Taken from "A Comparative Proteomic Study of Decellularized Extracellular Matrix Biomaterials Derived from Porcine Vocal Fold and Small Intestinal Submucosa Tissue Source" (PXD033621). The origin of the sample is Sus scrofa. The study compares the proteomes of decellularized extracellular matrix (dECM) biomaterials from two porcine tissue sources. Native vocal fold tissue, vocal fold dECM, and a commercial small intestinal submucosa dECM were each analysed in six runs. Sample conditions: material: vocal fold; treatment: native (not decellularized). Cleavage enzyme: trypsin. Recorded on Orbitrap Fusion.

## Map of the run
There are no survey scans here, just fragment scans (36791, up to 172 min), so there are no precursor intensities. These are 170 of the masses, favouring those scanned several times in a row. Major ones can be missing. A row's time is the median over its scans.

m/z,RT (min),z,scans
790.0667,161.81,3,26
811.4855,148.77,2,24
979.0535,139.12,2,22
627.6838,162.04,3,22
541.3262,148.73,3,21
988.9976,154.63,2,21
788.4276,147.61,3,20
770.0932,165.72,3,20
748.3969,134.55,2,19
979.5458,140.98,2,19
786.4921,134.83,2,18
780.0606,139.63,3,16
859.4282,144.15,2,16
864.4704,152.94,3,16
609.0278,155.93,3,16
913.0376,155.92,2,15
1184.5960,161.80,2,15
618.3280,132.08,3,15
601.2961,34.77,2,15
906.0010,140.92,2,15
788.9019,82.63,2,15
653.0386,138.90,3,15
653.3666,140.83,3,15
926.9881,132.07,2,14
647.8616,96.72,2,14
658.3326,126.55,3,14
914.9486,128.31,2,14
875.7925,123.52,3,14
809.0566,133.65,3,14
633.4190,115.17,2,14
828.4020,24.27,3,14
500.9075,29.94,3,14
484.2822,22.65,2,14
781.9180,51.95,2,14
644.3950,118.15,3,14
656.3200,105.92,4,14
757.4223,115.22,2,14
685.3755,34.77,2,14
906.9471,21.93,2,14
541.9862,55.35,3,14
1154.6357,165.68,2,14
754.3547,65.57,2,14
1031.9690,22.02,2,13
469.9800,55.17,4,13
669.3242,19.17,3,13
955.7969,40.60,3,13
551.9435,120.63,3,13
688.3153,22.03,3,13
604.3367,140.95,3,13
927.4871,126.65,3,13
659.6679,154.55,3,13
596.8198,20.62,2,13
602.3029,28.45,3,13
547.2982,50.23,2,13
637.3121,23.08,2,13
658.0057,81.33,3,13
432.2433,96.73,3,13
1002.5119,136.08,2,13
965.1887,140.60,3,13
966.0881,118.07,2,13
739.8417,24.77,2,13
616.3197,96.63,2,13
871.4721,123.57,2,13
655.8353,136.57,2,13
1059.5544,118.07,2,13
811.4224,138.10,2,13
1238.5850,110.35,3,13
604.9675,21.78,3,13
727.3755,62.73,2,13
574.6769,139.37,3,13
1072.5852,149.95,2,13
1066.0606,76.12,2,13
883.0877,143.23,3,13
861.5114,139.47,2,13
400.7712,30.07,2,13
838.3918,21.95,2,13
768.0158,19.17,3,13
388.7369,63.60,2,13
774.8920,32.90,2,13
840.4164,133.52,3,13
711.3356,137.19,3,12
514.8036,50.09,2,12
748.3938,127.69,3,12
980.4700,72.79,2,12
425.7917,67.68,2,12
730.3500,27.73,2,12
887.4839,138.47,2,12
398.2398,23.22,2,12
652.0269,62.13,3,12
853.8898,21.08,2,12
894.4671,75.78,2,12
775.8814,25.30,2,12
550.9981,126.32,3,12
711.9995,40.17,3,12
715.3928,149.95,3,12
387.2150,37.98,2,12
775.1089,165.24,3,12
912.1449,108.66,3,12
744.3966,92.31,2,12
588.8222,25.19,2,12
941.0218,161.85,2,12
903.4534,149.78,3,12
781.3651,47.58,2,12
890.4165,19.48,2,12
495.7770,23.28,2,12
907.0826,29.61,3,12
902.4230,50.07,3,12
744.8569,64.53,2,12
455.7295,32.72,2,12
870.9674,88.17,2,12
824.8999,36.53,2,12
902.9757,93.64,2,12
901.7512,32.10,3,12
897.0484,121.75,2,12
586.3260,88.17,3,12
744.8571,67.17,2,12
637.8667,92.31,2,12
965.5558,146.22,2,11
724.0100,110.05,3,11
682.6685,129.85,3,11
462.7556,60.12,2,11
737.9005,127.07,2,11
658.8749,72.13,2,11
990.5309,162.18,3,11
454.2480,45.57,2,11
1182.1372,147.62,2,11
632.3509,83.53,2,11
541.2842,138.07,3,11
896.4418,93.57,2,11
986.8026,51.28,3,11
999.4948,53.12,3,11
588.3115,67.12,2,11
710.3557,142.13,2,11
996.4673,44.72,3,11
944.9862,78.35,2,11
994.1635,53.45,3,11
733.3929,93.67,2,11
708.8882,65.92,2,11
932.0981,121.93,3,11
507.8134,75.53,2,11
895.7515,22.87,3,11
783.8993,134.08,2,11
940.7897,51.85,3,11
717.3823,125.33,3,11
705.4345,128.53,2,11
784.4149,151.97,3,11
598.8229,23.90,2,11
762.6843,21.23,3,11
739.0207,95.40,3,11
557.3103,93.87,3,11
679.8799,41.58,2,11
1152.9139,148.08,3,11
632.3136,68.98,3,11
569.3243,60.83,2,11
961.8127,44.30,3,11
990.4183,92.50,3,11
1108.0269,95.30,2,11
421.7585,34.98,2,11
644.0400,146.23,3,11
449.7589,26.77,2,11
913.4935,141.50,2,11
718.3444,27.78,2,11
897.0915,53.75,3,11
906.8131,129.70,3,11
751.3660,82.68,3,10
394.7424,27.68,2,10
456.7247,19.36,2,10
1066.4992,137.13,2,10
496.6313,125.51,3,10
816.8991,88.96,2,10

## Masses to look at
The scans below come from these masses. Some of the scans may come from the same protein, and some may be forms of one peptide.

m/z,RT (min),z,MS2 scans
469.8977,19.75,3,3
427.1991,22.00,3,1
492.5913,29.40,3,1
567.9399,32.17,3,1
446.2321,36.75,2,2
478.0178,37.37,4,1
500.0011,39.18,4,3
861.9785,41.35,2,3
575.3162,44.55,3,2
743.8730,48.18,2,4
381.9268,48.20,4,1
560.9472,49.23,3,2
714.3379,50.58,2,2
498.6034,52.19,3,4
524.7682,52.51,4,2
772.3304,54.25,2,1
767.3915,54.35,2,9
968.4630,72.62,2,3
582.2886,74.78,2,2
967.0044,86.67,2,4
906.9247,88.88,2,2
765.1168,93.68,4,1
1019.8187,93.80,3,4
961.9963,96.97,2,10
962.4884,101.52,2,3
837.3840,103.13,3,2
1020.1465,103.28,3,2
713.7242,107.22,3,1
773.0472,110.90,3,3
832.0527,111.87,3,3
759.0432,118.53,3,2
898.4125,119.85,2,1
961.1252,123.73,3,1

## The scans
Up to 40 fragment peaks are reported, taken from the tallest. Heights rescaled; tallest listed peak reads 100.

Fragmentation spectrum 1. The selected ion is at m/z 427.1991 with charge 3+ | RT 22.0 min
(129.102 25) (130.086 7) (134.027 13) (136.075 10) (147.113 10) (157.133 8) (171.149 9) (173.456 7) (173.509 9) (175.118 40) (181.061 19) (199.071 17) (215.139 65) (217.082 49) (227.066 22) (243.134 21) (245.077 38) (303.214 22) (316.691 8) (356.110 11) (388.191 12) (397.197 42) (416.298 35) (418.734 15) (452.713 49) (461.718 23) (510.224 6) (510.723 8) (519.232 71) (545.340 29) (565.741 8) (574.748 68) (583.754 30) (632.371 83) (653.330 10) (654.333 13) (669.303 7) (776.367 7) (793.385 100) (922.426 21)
Peptide call: LEDEC[Carboxymethyl]SELKR
Posterior probability: 99%
Fragment matches:
ion	m/z
y6	793.385
y5	632.371
y8²⁺	519.232
y9-H2O²⁺	574.748
a2	215.139
y7-H2O²⁺	452.713
internal SE	217.082
y6²⁺	397.197
y1	175.118
internal ED	245.077
y3	416.298
y9²⁺	583.754
y4	545.340
y7²⁺	461.718
y2	303.214
internal ED-H2O	227.066
b2	243.134
y7	922.426
internal SE-H2O	199.071
y6-H2O²⁺	388.191
y8-NH3²⁺	510.723
y5²⁺	316.691
y6-NH3	776.367
y8-H2O²⁺	510.224

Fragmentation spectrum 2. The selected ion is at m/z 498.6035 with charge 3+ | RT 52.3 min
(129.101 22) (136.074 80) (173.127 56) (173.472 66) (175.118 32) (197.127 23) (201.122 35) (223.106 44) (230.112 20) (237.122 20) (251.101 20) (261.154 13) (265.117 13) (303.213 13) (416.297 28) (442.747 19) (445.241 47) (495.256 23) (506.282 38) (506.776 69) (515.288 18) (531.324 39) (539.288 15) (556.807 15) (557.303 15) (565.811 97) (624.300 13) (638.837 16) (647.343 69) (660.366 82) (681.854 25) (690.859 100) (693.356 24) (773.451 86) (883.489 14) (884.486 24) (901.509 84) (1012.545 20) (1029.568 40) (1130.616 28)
Peptide call: LSYTQQLEDLKR
Posterior probability: 99%
Fragment matches:
ion	m/z
y11²⁺	690.859
y9²⁺	565.811
y6	773.451
y7	901.509
y5	660.366
Imm-Y	136.074
y10²⁺	647.343
y8-NH3²⁺	506.776
a2	173.127
internal SY-CO	223.106
y8	1029.568
y4	531.324
y8-H2O²⁺	506.282
b2	201.122
y1	175.118
y3	416.297
y9	1130.616
y11-H2O²⁺	681.854
y7-NH3	884.486
internal TQ	230.112
y8-NH3	1012.545
internal SY	251.101
internal YT-CO	237.122
y7-NH3²⁺	442.747
y8²⁺	515.288
y9-NH3²⁺	557.303
y9-H2O²⁺	556.807
internal YT	265.117
y2	303.213

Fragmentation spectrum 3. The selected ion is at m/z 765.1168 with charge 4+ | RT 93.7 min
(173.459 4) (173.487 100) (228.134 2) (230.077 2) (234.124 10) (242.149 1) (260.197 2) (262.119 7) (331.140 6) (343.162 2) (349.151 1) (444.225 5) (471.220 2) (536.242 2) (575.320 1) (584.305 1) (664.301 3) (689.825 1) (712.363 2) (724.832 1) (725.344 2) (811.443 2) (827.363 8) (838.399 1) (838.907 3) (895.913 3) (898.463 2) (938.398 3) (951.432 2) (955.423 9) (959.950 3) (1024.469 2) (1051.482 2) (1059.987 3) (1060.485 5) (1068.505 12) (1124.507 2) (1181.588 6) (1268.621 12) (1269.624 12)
Peptide call: NDLQLQVQAEQDNLADAEERC[Carboxymethyl]DQLIK
Posterior probability: 90%
Fragment matches:
ion	m/z
y18²⁺ iso1	1060.485
y15²⁺	895.913
y14²⁺ iso1	838.907
y16²⁺	959.950
y18²⁺	1059.987
y17²⁺	1024.469
b6	712.363
b4	471.220
b3	343.162
y16-NH3²⁺	951.432
y2	260.197
y18-NH3²⁺	1051.482
b2	230.077
y14²⁺	838.399
y12²⁺	724.832
b5	584.305
Further peaks fit a co-eluting peptide: NFSLLQYQC[Carboxymethyl]DLK, 2+, precursor 765.37. Ions: b2 262.119, b3 349.151, y4 536.242, b5 575.320, y5 664.301, y6 827.363, y7 955.423, y8 1068.505, y9 1181.588, y10 1268.621

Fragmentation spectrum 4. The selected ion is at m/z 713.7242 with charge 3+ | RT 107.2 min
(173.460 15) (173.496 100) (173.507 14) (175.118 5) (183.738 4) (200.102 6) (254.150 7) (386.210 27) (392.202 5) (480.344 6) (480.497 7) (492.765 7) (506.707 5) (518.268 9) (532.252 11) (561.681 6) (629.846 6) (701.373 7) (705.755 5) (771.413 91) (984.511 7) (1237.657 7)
Peptide call: AQFGQPEILLGTIPGVGGTQR
Posterior probability: 90%
Fragment matches:
ion	m/z
y8	771.413
y8²⁺	386.210
b5	532.252
y5	518.268
b12-H2O	1237.657
internal PGV	254.150
b9	984.511
b2	200.102
y1	175.118

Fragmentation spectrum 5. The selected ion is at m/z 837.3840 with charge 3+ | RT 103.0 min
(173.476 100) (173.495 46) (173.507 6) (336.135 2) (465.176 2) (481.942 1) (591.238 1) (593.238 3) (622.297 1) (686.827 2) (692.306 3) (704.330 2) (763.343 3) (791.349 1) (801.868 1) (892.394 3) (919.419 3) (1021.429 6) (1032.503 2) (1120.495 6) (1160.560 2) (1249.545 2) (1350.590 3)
Peptide call: KM[Oxidation]EADLSQLQTEVEEAVQEC[Carboxymethyl]R
Posterior probability: 99%
Fragment matches:
ion	m/z
y8	1021.429
y9	1120.495
y5	692.306
y7	892.394
b8	919.419
y4	593.238
y6	763.343
y11	1350.590
b9	1032.503
b10	1160.560
y2	336.135
b12-H2O²⁺	686.827
b6	704.330
y10	1249.545
y3	465.176
b11-H2O²⁺	622.297
b7	791.349
b5	591.238

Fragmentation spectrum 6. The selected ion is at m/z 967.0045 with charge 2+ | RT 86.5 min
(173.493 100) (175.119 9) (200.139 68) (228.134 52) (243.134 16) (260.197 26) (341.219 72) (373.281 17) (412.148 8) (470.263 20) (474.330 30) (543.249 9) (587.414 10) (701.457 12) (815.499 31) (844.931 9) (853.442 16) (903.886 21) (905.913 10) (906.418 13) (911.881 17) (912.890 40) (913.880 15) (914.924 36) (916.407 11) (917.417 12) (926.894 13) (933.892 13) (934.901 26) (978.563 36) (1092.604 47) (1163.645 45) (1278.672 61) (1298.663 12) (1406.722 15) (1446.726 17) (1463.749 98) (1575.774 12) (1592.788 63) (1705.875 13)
Peptide call: NLLEGQDANYNNLTIIK
Posterior probability: 99%
Fragment matches:
ion	m/z
y13	1463.749
b3	341.219
a2	200.139
y14	1592.788
y11	1278.672
b2	228.134
y9	1092.604
y10	1163.645
y8	978.563
y7	815.499
y4	474.330
y2	260.197
b4	470.263
y3	373.281
y13-NH3	1446.726
y15²⁺	853.442
internal LE	243.134
y12	1406.722
y15	1705.875
y6	701.457
y14-NH3	1575.774
y5	587.414
y15-NH3²⁺	844.931

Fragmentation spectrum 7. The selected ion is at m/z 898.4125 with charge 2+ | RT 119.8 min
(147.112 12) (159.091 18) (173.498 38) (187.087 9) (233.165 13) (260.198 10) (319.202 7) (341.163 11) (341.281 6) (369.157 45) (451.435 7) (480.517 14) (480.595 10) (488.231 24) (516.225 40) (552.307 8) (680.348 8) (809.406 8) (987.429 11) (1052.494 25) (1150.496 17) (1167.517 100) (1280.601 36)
Peptide call: [Gln->pyro-Glu]-QAWFIDNEEQEYIK
Posterior probability: 99%
Fragment matches:
ion	m/z
y9	1167.517
b3	369.157
b4	516.225
y10	1280.601
y8	1052.494
a4	488.231
Imm-W	159.091
y9-NH3	1150.496
y1	147.112
b8	987.429
a3	341.163
y2	260.198
y6	809.406
y4	552.307

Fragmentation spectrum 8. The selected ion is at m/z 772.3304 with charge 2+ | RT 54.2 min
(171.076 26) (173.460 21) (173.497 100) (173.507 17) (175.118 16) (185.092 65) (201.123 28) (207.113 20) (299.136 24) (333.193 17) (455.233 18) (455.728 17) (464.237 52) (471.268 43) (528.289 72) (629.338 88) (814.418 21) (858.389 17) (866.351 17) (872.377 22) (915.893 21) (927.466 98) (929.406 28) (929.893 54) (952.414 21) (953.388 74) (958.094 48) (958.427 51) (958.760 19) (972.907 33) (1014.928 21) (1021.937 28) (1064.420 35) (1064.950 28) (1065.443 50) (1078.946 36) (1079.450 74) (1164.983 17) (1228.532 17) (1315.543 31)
Peptide call: EVSFQSTDDSDWK
Posterior probability: 90%
Fragment matches:
ion	m/z
y8	953.388
y9-NH3	1064.420
y11	1315.543
a2	201.123
y10	1228.532
y7	866.351
y2	333.193

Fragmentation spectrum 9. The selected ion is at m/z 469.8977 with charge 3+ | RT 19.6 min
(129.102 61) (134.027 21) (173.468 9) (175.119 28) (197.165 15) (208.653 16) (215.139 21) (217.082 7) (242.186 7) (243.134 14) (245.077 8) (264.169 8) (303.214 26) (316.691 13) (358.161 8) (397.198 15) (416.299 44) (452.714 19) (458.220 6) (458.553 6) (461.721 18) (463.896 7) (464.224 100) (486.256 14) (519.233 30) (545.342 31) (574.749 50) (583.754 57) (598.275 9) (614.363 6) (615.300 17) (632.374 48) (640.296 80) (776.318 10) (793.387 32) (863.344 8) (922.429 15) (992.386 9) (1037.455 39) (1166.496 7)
Against scan 1, this peptide measures about 128.10 Da heavier. The peaks in common include that scan's y5, y5²⁺, y6, y6²⁺, y7, y7²⁺, y8²⁺ and y9²⁺.
Peptide call: KLEDEC[Carboxymethyl]SELKR
Posterior probability: 99%
Fragment matches:
ion	m/z
parent-NH3³⁺	464.224
y10²⁺	640.296
y9²⁺	583.754
y9-H2O²⁺	574.749
y5	632.374
y3	416.299
y8	1037.455
y6	793.387
y4	545.342
y8²⁺	519.233
y1	175.119
y2	303.214
internal LE-CO	215.139
y7-H2O²⁺	452.714
y7²⁺	461.721
b5	615.300
y3²⁺	208.653
y6²⁺	397.198
y7	922.429
internal LE	243.134
b4	486.256
y5²⁺	316.691
b6	776.318
b5-NH3	598.275
b8	992.386
internal ED	245.077
b7	863.344
internal LED	358.161
y4-H2O²⁺	264.169
internal SE	217.082
y9	1166.496
parent-H2O³⁺	463.896
b2	242.186
y5-H2O	614.363

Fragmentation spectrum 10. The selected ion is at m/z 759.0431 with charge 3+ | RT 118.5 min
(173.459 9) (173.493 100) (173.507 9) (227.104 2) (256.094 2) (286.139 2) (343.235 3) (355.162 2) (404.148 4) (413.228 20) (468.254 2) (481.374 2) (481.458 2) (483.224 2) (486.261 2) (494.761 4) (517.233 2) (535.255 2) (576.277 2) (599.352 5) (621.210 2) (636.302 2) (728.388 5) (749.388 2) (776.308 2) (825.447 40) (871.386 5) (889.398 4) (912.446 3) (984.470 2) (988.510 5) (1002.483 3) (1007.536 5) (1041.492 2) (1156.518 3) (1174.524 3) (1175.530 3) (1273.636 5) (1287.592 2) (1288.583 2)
Peptide call: DGTVLC[Carboxymethyl]ELIN[Deamidated]GLYPEGQAPVK
Posterior probability: 95%
Fragment matches:
ion	m/z
y8	825.447
y8²⁺	413.228
y9	988.510
y6	599.352
b8-H2O	871.386
y12	1273.636
y7	728.388
y9²⁺	494.761
b8	889.398
internal LC[Carboxymethyl]E	404.148
y3	343.235
b11 iso1	1175.530
b11	1174.524
b11-H2O	1156.518
b9	1002.483
b4-H2O	355.162
internal IN[Deamidated]G	286.139
internal PEGQA	483.224
b3-H2O	256.094
b9-H2O	984.470
b7	776.308
b12	1287.592
internal LC[Carboxymethyl]EL	517.233
b5	486.261
b5-H2O	468.254
internal PE	227.104

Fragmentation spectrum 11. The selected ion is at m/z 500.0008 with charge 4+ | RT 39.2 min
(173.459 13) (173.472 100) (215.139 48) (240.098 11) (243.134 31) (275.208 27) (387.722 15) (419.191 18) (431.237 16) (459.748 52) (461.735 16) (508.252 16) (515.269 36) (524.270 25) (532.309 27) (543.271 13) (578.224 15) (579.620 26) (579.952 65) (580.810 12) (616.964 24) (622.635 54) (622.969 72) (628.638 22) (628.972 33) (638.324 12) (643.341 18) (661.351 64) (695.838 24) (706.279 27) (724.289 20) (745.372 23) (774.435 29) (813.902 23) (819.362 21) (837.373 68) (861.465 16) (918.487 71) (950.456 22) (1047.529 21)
Peptide call: LEQHVDDLEGSLEQEKK
Posterior probability: 99%
Fragment matches:
ion	m/z
y8	918.487
b7	837.373
y5	661.351
y8²⁺	459.748
a2	215.139
y9-H2O²⁺	515.269
y16³⁺ iso1	628.972
b2	243.134
y6	774.435
y2	275.208
y4	532.309
y9²⁺	524.270
y12²⁺	695.838
y14²⁺	813.902
y13²⁺	745.372
y16³⁺	628.638
b8	950.456
b7-H2O	819.362
y9	1047.529
b7²⁺	419.191
y5-H2O	643.341
y7²⁺	431.237
y7	861.465
b4	508.252
y6²⁺	387.722
y11²⁺	638.324
y10²⁺	580.810

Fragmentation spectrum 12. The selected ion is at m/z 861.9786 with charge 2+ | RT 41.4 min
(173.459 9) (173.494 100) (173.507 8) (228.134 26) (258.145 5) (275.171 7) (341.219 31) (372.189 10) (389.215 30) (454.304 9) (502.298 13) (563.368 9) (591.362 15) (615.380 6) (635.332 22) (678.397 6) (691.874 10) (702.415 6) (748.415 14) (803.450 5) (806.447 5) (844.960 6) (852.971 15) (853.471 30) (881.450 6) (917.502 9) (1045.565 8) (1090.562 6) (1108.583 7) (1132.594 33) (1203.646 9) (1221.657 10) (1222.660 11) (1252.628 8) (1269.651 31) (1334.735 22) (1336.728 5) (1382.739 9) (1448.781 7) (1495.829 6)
Peptide call: VQLLHSQNTSLINQK
Posterior probability: 99%
Fragment matches:
ion	m/z
y10	1132.594
b3	341.219
y11	1269.651
y3	389.215
parent-NH3²⁺	853.471
b2	228.134
y11²⁺	635.332
b12	1334.735
b5	591.362
parent-H2O²⁺	852.971
y13²⁺	748.415
y4	502.298
b11 iso1	1222.660
b11	1221.657
y3-NH3	372.189
y12²⁺	691.874
y12	1382.739
y8	917.502
a5	563.368
b11-H2O	1203.646
b4	454.304
y9	1045.565
y11-NH3	1252.628
b10	1108.583
y2	275.171
b13	1448.781
y13	1495.829
y6	702.415
b10-H2O	1090.562
b6	678.397
y5	615.380
y2-NH3	258.145
b7	806.447

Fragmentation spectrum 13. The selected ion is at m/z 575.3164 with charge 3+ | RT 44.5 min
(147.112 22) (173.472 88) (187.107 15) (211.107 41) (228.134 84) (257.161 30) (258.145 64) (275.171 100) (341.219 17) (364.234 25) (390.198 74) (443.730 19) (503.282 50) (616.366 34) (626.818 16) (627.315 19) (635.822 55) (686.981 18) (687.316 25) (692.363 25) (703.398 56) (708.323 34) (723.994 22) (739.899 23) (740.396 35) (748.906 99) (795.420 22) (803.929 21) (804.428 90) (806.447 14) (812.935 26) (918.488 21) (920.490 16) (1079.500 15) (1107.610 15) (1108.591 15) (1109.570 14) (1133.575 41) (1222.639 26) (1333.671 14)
Compared with scan 12, the neutral mass is about 0.98 Da heavier. Recurring here: scan 12's b2, b3, b7 and y2. Shifted by that mass: scan 12's y3 to 390.198, y4 to 503.282, y5 to 616.366, y6 to 703.398, y8 to 918.488.
Peptide call: VQLLHSQNTSLIN[Deamidated]QK
Posterior probability: 99%
Fragment matches:
ion	m/z
y2	275.171
y13²⁺	748.906
y14-NH3²⁺	804.428
b2	228.134
y3	390.198
y2-NH3	258.145
y6	703.398
y11²⁺	635.822
y4	503.282
y10	1133.575
b2-NH3	211.107
y13-NH3²⁺	740.396
y5	616.366
y2-H2O	257.161
y14²⁺	812.935
internal LLH	364.234
y12²⁺	692.363
y13-H2O²⁺	739.899
y1	147.112
y14-H2O²⁺	803.929
y8	918.488
y11-NH3²⁺	627.315
b3	341.219
y11-H2O²⁺	626.818
b8	920.490
b7	806.447

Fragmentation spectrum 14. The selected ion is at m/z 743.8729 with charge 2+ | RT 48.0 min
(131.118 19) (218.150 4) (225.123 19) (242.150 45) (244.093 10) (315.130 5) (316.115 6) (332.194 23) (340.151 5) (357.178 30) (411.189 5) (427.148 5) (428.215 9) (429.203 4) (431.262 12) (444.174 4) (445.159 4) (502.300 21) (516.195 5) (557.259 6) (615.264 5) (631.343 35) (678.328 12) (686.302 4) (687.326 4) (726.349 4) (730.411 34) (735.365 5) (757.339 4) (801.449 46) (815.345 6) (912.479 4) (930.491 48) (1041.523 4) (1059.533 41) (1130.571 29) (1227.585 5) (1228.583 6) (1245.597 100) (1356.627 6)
Peptide call: LQDAEEAVEAVNAK
Posterior probability: 99%
Fragment matches:
ion	m/z
y12	1245.597
y9	930.491
y8	801.449
b2	242.150
y10	1059.533
y6	631.343
y7	730.411
b3	357.178
y11	1130.571
y3	332.194
y5	502.300
b2-NH3	225.123
y4	431.262
y13-H2O²⁺	678.328
internal QD	244.093
b4	428.215
y12-NH3	1228.583
internal DAE	316.115
b5	557.259
y13-NH3	1356.627
b4-NH3	411.189
y12-H2O	1227.585
parent-NH3²⁺	735.365
internal QDA	315.130
b3-NH3	340.151
internal EEAV	429.203
y2	218.150
b7	757.339
internal QDAE	444.174
internal DAEE	445.159
y13²⁺	687.326
b6	686.302
y10-H2O	1041.523
y9-H2O	912.479

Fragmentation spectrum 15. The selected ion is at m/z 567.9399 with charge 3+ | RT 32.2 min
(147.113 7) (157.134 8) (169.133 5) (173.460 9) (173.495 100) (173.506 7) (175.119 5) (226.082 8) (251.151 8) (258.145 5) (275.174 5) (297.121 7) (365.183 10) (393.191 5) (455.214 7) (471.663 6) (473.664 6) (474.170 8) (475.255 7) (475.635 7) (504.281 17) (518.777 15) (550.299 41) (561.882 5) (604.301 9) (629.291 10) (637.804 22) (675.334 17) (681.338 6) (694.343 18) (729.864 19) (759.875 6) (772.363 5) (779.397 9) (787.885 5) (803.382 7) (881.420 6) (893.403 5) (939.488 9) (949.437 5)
Peptide call: ENALDRAEQAEAEQK
Posterior probability: 99%
Fragment matches:
ion	m/z
y11²⁺	637.804
y13²⁺	729.864
y12²⁺	694.343
y6	675.334
y11-NH3²⁺	629.291
y5	604.301
b2-H2O	226.082
y1	147.113
y7	803.382
b3-H2O	297.121
y4	475.255
b8-H2O	881.420
b6-H2O	681.338
y2	275.174
y2-NH3	258.145
y7-H2O²⁺	393.191

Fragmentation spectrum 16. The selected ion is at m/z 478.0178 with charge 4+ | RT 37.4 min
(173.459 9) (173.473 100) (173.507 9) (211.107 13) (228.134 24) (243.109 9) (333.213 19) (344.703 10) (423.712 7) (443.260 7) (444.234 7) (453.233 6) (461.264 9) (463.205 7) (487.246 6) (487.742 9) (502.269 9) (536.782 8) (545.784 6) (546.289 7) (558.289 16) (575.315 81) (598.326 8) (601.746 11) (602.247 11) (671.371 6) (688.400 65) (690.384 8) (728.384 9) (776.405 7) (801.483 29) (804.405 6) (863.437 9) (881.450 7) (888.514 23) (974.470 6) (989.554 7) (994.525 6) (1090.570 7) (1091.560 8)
Against scan 12, this peptide measures about 186.10 Da heavier. The peaks in common include that scan's b2. Shifted by that mass, divided by the ion's charge: that scan's y3 to 575.315 (y4 here), y4 to 688.400 (y5 here), y5 to 801.483 (y6 here), y6 to 888.514 (y7 here), y11²⁺ to 728.384 (y12²⁺ here).
Peptide call: VQLLHSQNTSLINQK[Carboxymethyl]K
Posterior probability: 70%
Other contenders: VQLLHSQNTSLINQKK[Carboxymethyl], probability 5%; anything else, probability 25%
The doubt is over which residue is modified.
Fragment matches for the first candidate:
ion	m/z
y4	575.315
y5	688.400
y6	801.483
b2	228.134
y7	888.514
y2	333.213
y4-NH3	558.289
b2-NH3	211.107
y5²⁺	344.703
b9-H2O²⁺	502.269
y12²⁺	728.384
internal QN	243.109
y13-NH3²⁺	776.405
b10-H2O	1090.570
b10-H2O²⁺ iso1	546.289
y3-H2O	443.260
y8	989.554
y5-NH3	671.371
b10-H2O²⁺	545.784

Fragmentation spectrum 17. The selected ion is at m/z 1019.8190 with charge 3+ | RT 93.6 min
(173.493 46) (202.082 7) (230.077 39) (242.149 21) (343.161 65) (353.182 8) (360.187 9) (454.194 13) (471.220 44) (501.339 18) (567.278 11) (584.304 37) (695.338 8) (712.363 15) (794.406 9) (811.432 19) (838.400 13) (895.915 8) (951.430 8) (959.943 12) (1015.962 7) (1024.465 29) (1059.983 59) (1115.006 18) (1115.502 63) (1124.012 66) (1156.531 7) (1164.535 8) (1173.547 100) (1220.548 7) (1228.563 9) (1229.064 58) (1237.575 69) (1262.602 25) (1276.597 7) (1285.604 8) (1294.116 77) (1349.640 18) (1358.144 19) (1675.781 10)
Same neutral mass as scan 3, at another charge and at about the same time. The peaks in common include scan 3's b4, b5, b6, y14²⁺, y15²⁺, y16²⁺, y17²⁺ and y18²⁺.
Peptide call: NDLQLQVQAEQDNLADAEERC[Carboxymethyl]DQLIK
Posterior probability: 99%
Fragment matches:
ion	m/z
y20²⁺	1173.547
y22²⁺	1294.116
y21²⁺	1237.575
y19²⁺	1124.012
b3	343.161
y19-NH3²⁺	1115.502
y18²⁺	1059.983
y21-NH3²⁺	1229.064
b4	471.220
b2	230.077
b5	584.304
y17²⁺	1024.465
y10	1262.602
internal LQ	242.149
y23²⁺	1358.144
b7	811.432
y23-NH3²⁺	1349.640
y4	501.339
y19-H2O²⁺	1115.006
b6	712.363
y14²⁺	838.400
b4-NH3	454.194
y16²⁺	959.943
b5-NH3	567.278
y14	1675.781
y21-H2O²⁺	1228.563
b7-NH3	794.406
y16-NH3²⁺	951.430
b6-NH3	695.338
y20-H2O²⁺	1164.535
y15²⁺	895.915
y22-NH3²⁺	1285.604
a2	202.082

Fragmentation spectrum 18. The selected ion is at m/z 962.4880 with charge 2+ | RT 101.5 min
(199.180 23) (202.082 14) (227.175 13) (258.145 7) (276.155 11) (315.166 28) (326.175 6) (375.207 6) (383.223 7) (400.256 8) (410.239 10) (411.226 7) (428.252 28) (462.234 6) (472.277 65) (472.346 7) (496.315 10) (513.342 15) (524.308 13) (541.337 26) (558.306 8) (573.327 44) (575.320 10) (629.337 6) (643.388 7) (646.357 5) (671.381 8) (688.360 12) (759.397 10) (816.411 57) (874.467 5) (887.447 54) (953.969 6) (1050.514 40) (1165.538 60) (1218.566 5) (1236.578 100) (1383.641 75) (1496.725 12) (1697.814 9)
Peptide call: LLSNLFAN[Deamidated]YAGADTPVEK
Posterior probability: 99%
Fragment matches:
ion	m/z
y12	1236.578
y13	1383.641
y4	472.277
y11	1165.538
y8	816.411
y9	887.447
y5	573.327
y10	1050.514
internal LSN	315.166
b4	428.252
b5	541.337
a2	199.180
a5	513.342
internal SN	202.082
b5-NH3	524.308
b2	227.175
y6	688.360
y14	1496.725
y2	276.155
y7	759.397
b4-H2O	410.239
y16	1697.814
a4	400.256
b6-NH3	671.381
y2-H2O	258.145
b4-NH3	411.226
parent-NH3²⁺	953.969
internal SNLF	462.234
y12-H2O	1218.566
b8	874.467

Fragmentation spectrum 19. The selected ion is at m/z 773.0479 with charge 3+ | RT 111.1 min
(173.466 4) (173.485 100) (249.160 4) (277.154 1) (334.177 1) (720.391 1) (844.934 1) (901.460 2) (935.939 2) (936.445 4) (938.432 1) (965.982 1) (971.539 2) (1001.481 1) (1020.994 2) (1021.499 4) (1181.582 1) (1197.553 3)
Peptide call: LYGISLC[Carboxymethyl]QAILDETKGDYEK
Posterior probability: 90%
Fragment matches:
ion	m/z
b8	936.445
b18²⁺	1021.499
a2	249.160
y10	1197.553
y16²⁺	935.939
y18²⁺	1020.994
b3	334.177
b15-H2O²⁺	844.934
b2	277.154

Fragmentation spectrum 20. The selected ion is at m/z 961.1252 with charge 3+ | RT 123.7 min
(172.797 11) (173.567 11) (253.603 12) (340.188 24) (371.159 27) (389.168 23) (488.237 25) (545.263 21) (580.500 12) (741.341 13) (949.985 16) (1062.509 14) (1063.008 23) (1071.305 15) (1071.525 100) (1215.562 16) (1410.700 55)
Peptide call: [Acetyl]-TSTGVGVNPAGSSNEAPEIPDNVGDWLR
Posterior probability: 60%
Other contenders: anything else, probability 40%
Fragment matches:
ion	m/z
y9	1071.525
y12	1410.700
b4-H2O	371.159
b5	488.237
internal PEI	340.188
b4	389.168
y20²⁺ iso1	1063.008
b6	545.263
y20²⁺	1062.509
b8-NH3	741.341

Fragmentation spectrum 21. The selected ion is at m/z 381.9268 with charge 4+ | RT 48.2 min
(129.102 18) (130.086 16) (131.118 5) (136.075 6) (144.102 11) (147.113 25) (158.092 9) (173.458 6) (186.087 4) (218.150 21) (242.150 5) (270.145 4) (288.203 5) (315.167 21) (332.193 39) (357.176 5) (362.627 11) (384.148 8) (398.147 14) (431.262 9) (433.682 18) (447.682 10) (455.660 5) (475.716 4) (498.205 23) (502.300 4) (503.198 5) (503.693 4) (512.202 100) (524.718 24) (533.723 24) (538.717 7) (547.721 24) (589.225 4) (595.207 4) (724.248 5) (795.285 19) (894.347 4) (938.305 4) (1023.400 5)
Relative to scan 14, the neutral mass is about 37.95 Da heavier. Shared peaks include that scan's b2, b3, y2, y3, y4 and y5. Moved by the same mass: that scan's b5 to 595.207, b6 to 724.248, b7 to 795.285.
Peptide call: LQDAEEAVEAVNAK with a calcium ion in place of two protons (+37.947 Da); the site is not settled
Posterior probability: 90%
Fragment matches:
ion	m/z
y3	332.193
y1	147.113
y3-NH3	315.167
y2	218.150
b7	795.285
y1-H2O	129.102
y1-NH3	130.086
y4	431.262
b9	1023.400
b2	242.150
b6	724.248
b3	357.176
b5	595.207
b8	894.347
y5	502.300

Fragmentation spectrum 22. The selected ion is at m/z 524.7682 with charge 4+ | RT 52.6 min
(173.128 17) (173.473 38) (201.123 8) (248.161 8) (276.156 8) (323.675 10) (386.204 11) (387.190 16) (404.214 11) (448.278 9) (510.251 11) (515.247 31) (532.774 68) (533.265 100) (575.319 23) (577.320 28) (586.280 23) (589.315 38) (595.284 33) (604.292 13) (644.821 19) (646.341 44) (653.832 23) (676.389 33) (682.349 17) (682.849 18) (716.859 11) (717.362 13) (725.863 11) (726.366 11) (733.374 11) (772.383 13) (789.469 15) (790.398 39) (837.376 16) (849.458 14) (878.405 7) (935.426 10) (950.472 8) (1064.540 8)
Peptide call: VKLEQHVDDLEGSLEQEK
Posterior probability: 99%
Fragment matches:
ion	m/z
b9²⁺	532.774
y5	646.341
y7	790.398
b10²⁺	589.315
y4-H2O	515.247
b11²⁺	653.832
b12²⁺ iso1	682.849
b12²⁺	682.349
y3-NH3	387.190
y7-H2O	772.383
b13-H2O²⁺ iso1	717.362
b13²⁺ iso1	726.366
y3	404.214
b13-H2O²⁺	716.859
y6	733.374
b13²⁺	725.863
y3-H2O	386.204
y5²⁺	323.675
b9	1064.540
y2	276.156
y15²⁺	878.405
Further peaks fit a co-eluting peptide: LSGGHSLHETSTVLVETVTK, 4+, precursor 524.53. Ions: b2 201.123, y2 248.161, y4 448.278, y5 577.320, y6 676.389, y7 789.469

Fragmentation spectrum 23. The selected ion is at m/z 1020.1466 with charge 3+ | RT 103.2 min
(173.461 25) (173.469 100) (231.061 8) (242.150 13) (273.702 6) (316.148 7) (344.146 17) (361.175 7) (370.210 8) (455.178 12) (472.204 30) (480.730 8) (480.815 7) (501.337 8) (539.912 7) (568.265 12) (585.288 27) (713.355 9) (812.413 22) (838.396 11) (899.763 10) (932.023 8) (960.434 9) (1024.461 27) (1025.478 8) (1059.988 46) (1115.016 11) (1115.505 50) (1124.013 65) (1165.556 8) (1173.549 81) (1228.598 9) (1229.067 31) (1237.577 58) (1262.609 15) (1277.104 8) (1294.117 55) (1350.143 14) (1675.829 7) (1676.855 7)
Against scan 3, this peptide measures about 0.98 Da heavier. The peaks in common include that scan's y14²⁺, y17²⁺ and y18²⁺. Shifted by that mass: that scan's b2 to 231.061, b3 to 344.146, b4 to 472.204, b5 to 585.288, b6 to 713.355.
Peptide call: N[Deamidated]DLQLQVQAEQDNLADAEERC[Carboxymethyl]DQLIK
Posterior probability: 85%
Other contenders: anything else, probability 15%
Fragment matches:
ion	m/z
y20²⁺	1173.549
y19²⁺	1124.013
y21²⁺	1237.577
y22²⁺	1294.117
y19-NH3²⁺	1115.505
y18²⁺	1059.988
y21-NH3²⁺	1229.067
b4	472.204
b5	585.288
y17²⁺	1024.461
b7	812.413
b3	344.146
y10	1262.609
internal LQ	242.150
b4-NH3	455.178
b5-NH3	568.265
y19-H2O²⁺	1115.016
y14²⁺	838.396
b6	713.355
y4	501.337
b2	231.061
internal QLQ	370.210
a3	316.148

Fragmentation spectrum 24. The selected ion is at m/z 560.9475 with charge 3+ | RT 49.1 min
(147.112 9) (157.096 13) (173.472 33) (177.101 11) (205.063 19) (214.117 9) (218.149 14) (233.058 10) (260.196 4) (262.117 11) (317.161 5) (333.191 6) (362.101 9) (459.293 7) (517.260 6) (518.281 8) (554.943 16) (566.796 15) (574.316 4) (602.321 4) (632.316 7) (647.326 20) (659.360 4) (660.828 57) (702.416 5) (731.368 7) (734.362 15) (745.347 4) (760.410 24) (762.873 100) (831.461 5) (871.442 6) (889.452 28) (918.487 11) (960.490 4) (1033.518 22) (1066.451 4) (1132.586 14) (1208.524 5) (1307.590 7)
Peptide call: GVGFGMVDSEKDAAVAK
Posterior probability: 99%
Fragment matches:
ion	m/z
y15²⁺	762.873
y13²⁺	660.828
y10	1033.518
parent-H2O³⁺	554.943
y11²⁺	566.796
y14²⁺	734.362
y2	218.149
y11	1132.586
b2	157.096
y9	918.487
internal GFG	262.117
b3	214.117
y1	147.112
y12²⁺	632.316
y5	459.293
y10²⁺	517.260
y8	831.461
y7	702.416
y6	574.316
Further peaks fit a co-eluting peptide: C[Carboxymethyl]AELEEELK, 2+, precursor 561.26. Ions: b2 233.058, y2 260.196, b3 362.101, y4 518.281, y5 647.326, y6 760.410, y7 889.452, y8 960.490

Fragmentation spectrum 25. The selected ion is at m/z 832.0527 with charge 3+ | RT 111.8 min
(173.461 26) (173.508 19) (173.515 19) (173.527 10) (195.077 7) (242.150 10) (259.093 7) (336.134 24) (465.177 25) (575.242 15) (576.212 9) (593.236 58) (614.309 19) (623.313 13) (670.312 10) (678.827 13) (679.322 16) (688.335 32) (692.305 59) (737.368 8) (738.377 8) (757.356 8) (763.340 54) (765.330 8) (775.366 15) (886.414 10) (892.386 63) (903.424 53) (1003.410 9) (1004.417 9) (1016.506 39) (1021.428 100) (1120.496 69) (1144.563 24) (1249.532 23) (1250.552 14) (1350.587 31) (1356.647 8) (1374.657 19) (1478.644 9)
Compared with scan 5, this peptide measures about 15.99 Da lighter. Shared peaks include scan 5's y4, y5, y6, y7, y8, y9, y10 and y11. Moved by the same mass: scan 5's b6 to 688.335, b7 to 775.366, b8 to 903.424, b9 to 1016.506, b10 to 1144.563.
Peptide call: KMEADLSQLQTEVEEAVQEC[Carboxymethyl]R
Posterior probability: 99%
Fragment matches:
ion	m/z
y8	1021.428
y9	1120.496
y7	892.386
y5	692.305
y4	593.236
y6	763.340
b8	903.424
b9	1016.506
b6	688.335
y11	1350.587
y3	465.177
b10	1144.563
y2	336.134
y10	1249.532
b12	1374.657
b11-H2O²⁺	614.309
b12-NH3²⁺	679.322
b7	775.366
b12-H2O²⁺	678.827
b11²⁺	623.313
internal QL	242.150
y12	1478.644
y4-NH3	576.212
y8-H2O iso1	1004.417
y8-H2O	1003.410
b7-H2O	757.356
b12-H2O	1356.647
b13²⁺	737.368
internal EE	259.093

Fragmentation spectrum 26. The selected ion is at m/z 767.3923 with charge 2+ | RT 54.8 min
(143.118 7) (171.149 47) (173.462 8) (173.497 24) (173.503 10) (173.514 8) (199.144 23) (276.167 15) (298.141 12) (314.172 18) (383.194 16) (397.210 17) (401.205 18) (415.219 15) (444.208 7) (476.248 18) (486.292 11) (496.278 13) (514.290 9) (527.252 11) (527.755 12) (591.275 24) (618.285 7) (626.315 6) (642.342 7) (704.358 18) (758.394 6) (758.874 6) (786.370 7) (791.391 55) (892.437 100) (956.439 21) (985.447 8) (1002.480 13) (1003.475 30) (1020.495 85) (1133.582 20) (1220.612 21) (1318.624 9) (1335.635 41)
Peptide call: VVDSLQTSLDAETR
Posterior probability: 99%
Fragment matches:
ion	m/z
y8	892.437
y9	1020.495
y7	791.391
a2	171.149
y12	1335.635
y9-NH3	1003.475
y5	591.275
b2	199.144
y11	1220.612
y10	1133.582
y4	476.248
b4	401.205
y6	704.358
b3	314.172
b4-H2O	383.194
y2	276.167
internal VDSL	415.219
b5-H2O	496.278
y9-H2O	1002.480
a5	486.292
y12-NH3	1318.624
b5	514.290
internal DSLQ	444.208
b6	642.342
parent-NH3²⁺	758.874
parent-H2O²⁺	758.394

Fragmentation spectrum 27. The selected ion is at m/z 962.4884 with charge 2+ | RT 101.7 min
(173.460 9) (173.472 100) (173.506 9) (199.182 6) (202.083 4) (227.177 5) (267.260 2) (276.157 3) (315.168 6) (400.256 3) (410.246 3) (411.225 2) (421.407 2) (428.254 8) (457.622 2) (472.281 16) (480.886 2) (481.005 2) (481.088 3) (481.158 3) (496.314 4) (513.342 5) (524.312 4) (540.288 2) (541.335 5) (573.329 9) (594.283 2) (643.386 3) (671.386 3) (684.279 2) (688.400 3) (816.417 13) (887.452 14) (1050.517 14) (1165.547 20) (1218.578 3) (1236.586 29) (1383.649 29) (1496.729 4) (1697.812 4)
Same precursor as scan 18 and at about the same time. Recurring here: that scan's y8, y9, y10, y11, y12, y13, y14 and y16.
Peptide call: LLSNLFAN[Deamidated]YAGADTPVEK
Posterior probability: 99%
Fragment matches:
ion	m/z
y13	1383.649
y12	1236.586
y11	1165.547
y4	472.281
y9	887.452
y10	1050.517
y8	816.417
y5	573.329
b4	428.254
a2	199.182
internal LSN	315.168
b2	227.177
b5	541.335
a5	513.342
b5-NH3	524.312
y14	1496.729
internal SN	202.083
y16	1697.812
y2	276.157
b4-H2O	410.246
a4	400.256
b6-NH3	671.386
b6	688.400
y12-H2O	1218.578
b4-NH3	411.225

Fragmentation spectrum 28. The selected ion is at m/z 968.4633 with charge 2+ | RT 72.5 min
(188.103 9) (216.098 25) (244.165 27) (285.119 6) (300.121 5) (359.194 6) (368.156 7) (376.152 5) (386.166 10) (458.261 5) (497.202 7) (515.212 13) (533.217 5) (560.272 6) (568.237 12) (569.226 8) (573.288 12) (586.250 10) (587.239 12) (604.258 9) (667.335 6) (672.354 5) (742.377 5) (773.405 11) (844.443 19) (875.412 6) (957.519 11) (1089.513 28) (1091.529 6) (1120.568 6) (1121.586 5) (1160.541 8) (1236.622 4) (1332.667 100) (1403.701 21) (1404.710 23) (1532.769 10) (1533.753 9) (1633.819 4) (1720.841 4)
Peptide call: NTSTEAPDYLATVDVDPK
Posterior probability: 99%
Fragment matches:
ion	m/z
y12	1332.667
y2	244.165
b2	216.098
y13 iso1	1404.710
y13	1403.701
y8	844.443
b5-H2O	515.212
y5	573.288
b6-NH3	587.239
y9	957.519
y7	773.405
b6-H2O	586.250
y14	1532.769
b4-H2O	386.166
b6	604.258
a2	188.103
internal PDYLA	560.272
b3-H2O	285.119
y3	359.194
internal PDY	376.152
y4	458.261
b5	533.217
y6	672.354
y15	1633.819
y16	1720.841

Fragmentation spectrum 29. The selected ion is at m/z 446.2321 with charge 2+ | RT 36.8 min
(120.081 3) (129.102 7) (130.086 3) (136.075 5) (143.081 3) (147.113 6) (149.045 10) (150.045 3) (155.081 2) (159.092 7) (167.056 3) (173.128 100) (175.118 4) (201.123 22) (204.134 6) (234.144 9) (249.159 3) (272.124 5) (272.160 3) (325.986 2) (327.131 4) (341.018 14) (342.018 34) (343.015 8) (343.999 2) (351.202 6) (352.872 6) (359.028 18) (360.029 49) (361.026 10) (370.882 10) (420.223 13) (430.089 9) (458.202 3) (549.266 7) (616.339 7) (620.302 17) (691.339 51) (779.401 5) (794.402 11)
Peptide call: SLAAEWSK
Posterior probability: 99%
Fragment matches:
ion	m/z
a2	173.128
y6	691.339
b2	201.123
y5	620.302
y3	420.223
y2	234.144
y1-H2O	129.102
y4	549.266
Imm-W	159.092
y1	147.113
internal AAE	272.124
y1-NH3	130.086
b3	272.160
internal AA	143.081
internal AAEW	458.202

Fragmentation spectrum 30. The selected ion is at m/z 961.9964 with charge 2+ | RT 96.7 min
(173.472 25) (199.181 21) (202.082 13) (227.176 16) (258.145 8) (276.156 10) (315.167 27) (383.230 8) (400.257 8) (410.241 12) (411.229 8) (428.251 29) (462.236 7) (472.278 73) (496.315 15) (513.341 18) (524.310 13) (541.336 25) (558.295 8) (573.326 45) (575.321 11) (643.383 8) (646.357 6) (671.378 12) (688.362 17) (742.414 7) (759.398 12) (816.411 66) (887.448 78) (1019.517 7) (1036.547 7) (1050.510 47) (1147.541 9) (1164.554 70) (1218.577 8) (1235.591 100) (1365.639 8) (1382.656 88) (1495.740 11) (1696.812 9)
Compared with scan 18, this peptide measures about 0.98 Da lighter. Shared peaks include scan 18's b5, y2, y4, y5, y7, y8, y9 and y10. Shifted by that mass: scan 18's y11 to 1164.554, y12 to 1235.591, y13 to 1382.656, y14 to 1495.740, y16 to 1696.812.
Peptide call: LLSNLFANYAGADTPVEK
Posterior probability: 99%
Fragment matches:
ion	m/z
y12	1235.591
y13	1382.656
y9	887.448
y4	472.278
y11	1164.554
y8	816.411
y10	1050.510
y5	573.326
b4	428.251
internal LSN	315.167
b5	541.336
a2	199.181
a5	513.341
b2	227.176
internal SN	202.082
b5-NH3	524.310
y7	759.398
b4-H2O	410.241
b6-NH3	671.378
y14	1495.740
y2	276.156
y16	1696.812
a4	400.257
y12-NH3	1218.577
y13-NH3	1365.639
b4-NH3	411.229
y2-H2O	258.145
b9	1036.547
b7-NH3	742.414
internal SNLF	462.236
b9-NH3	1019.517

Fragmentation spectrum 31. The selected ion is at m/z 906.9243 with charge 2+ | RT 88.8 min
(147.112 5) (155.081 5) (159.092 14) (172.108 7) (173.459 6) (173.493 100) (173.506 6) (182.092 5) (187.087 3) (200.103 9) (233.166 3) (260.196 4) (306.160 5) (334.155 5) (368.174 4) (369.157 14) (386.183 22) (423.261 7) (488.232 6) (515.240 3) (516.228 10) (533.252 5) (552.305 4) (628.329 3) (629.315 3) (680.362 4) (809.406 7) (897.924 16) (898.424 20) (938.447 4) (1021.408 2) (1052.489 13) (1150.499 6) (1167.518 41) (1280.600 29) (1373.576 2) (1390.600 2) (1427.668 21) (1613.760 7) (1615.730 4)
Compared with scan 7, the neutral mass is about 17.02 Da heavier. Shared peaks include scan 7's y1, y2, y4, y6, y8, y9 and y10. Shifted by that mass: scan 7's b3 to 386.183, b4 to 533.252.
Peptide call: QAWFIDNEEQEYIK
Posterior probability: 99%
Fragment matches:
ion	m/z
y9	1167.518
y10	1280.600
b3	386.183
y11	1427.668
parent-NH3²⁺	898.424
parent-H2O²⁺	897.924
b3-NH3	369.157
Imm-W	159.092
y8	1052.489
b4-NH3	516.228
b2	200.103
y12	1613.760
y3	423.261
y6	809.406
a2	172.108
y9-NH3	1150.499
y1	147.112
internal WF	334.155
b2-H2O	182.092
b4	533.252
internal WF-CO	306.160
y2	260.196
y7	938.447
b3-H2O	368.174
y5	680.362
y4	552.305
b4-H2O	515.240
b5-NH3	629.315
b5-H2O	628.329
b11-NH3	1373.576
b11	1390.600

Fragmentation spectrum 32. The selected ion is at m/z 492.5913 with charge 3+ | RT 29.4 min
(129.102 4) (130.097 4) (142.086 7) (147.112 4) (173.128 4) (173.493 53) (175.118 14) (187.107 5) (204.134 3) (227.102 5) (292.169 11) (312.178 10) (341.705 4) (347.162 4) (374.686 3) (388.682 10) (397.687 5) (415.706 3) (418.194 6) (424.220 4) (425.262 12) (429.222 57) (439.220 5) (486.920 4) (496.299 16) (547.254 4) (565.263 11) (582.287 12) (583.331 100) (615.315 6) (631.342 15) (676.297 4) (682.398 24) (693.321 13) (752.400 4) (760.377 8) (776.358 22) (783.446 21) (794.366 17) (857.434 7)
Peptide call: K[Carboxymethyl]GSSFQTVSALHR
Posterior probability: 75%
Other contenders: anything else, probability 25%
Fragment matches:
ion	m/z
y5	583.331
y6	682.398
b7-H2O	776.358
y7	783.446
b7	794.366
y4	496.299
y1	175.118
b6	693.321
y3	425.262
b5	565.263
y5²⁺	292.169
b7-H2O²⁺	388.682
y2	312.178
b4	418.194
internal VS	187.107
b2-NH3	227.102
b7²⁺	397.687
b6²⁺	347.162
b5-H2O	547.254
parent-NH3³⁺	486.920
b6-NH3	676.297
y6²⁺	341.705

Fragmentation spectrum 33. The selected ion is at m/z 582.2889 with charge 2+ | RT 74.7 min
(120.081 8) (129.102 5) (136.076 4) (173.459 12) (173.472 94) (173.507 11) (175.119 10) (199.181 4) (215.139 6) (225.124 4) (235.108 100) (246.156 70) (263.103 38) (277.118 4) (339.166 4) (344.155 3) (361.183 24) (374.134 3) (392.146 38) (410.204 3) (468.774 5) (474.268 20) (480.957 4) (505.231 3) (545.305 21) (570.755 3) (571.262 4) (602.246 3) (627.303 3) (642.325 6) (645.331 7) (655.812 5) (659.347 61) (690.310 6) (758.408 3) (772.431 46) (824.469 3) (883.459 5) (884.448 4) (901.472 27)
Peptide call: DFELNALN[Deamidated]AR
Posterior probability: 99%
Fragment matches:
ion	m/z
a2	235.108
y2	246.156
y6	659.347
y7	772.431
b2	263.103
b3	392.146
y8	901.472
y3	361.183
y5	545.305
y4	474.268
y1	175.119
Imm-F	120.081
y6-NH3	642.325
b6	690.310
y8-H2O	883.459
internal FE	277.118
y8-NH3	884.448
b3-H2O	374.134
b4	505.231
b5-NH3	602.246
y3-NH3	344.155

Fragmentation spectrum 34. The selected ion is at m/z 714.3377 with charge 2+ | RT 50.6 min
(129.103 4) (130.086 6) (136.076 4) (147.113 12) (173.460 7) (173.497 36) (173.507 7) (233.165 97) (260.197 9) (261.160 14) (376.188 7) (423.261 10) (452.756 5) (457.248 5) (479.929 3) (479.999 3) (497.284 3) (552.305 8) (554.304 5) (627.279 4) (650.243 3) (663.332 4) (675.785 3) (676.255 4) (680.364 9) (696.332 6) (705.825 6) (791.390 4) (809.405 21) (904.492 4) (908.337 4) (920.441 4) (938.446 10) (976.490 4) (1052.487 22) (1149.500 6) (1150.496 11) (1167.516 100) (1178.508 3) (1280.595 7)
Against scan 31, this peptide measures about 385.17 Da lighter. The peaks in common include scan 31's y3, y4, y5, y6, y7, y8, y9 and y10.
Peptide call: FIDNEEQEYIK
Posterior probability: 99%
Fragment matches:
ion	m/z
y9	1167.516
a2	233.165
y8	1052.487
y6	809.405
b2	261.160
y1	147.113
y9-NH3	1150.496
y7	938.446
y3	423.261
y5	680.364
y2	260.197
y4	552.305
b3	376.188
y10	1280.595
y1-NH3	130.086
y9-H2O	1149.500
parent-NH3²⁺	705.825
y1-H2O	129.103
y7-H2O	920.441
y5-NH3	663.332
Imm-Y	136.076
y6-H2O	791.390

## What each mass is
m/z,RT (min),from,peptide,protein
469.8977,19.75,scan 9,KLEDEC[Carboxymethyl]SELKR,MYH7
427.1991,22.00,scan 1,LEDEC[Carboxymethyl]SELKR,MYH7
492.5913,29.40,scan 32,K[Carboxymethyl]GSSFQTVSALHR (uncertain),"MYH7, if the peptide is right"
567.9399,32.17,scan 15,ENALDRAEQAEAEQK,TPM3
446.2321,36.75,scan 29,SLAAEWSK,DECR1
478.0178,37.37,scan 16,VQLLHSQNTSLINQK[Carboxymethyl]K (uncertain),"MYH7, if the peptide is right"
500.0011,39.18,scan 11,LEQHVDDLEGSLEQEKK,MYH7
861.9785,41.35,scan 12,VQLLHSQNTSLINQK,MYH7
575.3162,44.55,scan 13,VQLLHSQNTSLIN[Deamidated]QK,MYH7
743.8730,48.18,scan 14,LQDAEEAVEAVNAK,MYH7
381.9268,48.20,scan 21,LQDAEEAVEAVNAK + a calcium ion in place of two protons (+37.947 Da) (site open),MYH7
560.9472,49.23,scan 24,GVGFGMVDSEKDAAVAK,CASQ1
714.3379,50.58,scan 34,FIDNEEQEYIK,ANXA1
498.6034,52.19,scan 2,LSYTQQLEDLKR,a variant or close relative of MYH7
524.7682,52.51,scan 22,VKLEQHVDDLEGSLEQEK,MYH7
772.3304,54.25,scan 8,EVSFQSTDDSDWK,C1QBP
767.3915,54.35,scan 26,VVDSLQTSLDAETR,MYH7
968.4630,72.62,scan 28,NTSTEAPDYLATVDVDPK,SELENBP1
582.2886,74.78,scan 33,DFELNALN[Deamidated]AR,MYH7
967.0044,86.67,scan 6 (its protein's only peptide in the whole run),NLLEGQDANYNNLTIIK,"Keratin, type I cytoskeletal 19 (A0A480NN13) (or a close relative) (rests on one peptide)"
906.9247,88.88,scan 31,QAWFIDNEEQEYIK,ANXA1
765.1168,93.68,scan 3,NDLQLQVQAEQDNLADAEERC[Carboxymethyl]DQLIK,MYH7
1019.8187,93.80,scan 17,NDLQLQVQAEQDNLADAEERC[Carboxymethyl]DQLIK,MYH7
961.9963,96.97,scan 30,LLSNLFANYAGADTPVEK,MYH7
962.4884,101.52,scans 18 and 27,LLSNLFAN[Deamidated]YAGADTPVEK,MYH7
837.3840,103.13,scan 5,KM[Oxidation]EADLSQLQTEVEEAVQEC[Carboxymethyl]R,MYH7
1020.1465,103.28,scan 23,N[Deamidated]DLQLQVQAEQDNLADAEERC[Carboxymethyl]DQLIK,MYH7
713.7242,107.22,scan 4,AQFGQPEILLGTIPGVGGTQR,a variant or close relative of ECHS1
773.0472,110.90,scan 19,LYGISLC[Carboxymethyl]QAILDETKGDYEK,ANXA1
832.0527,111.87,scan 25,KMEADLSQLQTEVEEAVQEC[Carboxymethyl]R,MYH7
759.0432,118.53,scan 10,DGTVLC[Carboxymethyl]ELIN[Deamidated]GLYPEGQAPVK,TAGLN2
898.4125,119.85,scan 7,[Gln->pyro-Glu]-QAWFIDNEEQEYIK,ANXA1
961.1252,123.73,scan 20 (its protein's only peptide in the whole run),[Acetyl]-TSTGVGVNPAGSSNEAPEIPDNVGDWLR (uncertain),"Mitochondrial import receptor subunit TOM6 homolog (A0A8D1QMK9), if the peptide is right (rests on one peptide)"

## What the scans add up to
- Scans 1, 2, 3, 5, 9, 11, 12, 13, 14, 17, 18, 21, 22, 23, 25, 26, 27, 30 and 33: 12 peptides of Myosin-7 (MYH7, P79293) or of its close relatives. Scans 16 and 32 may belong here too.
- Scans 7, 19, 31 and 34: 3 peptides of Annexin A1 (ANXA1, P19619). These scans cover residues 10-23 and 318-337 of its 346 residues.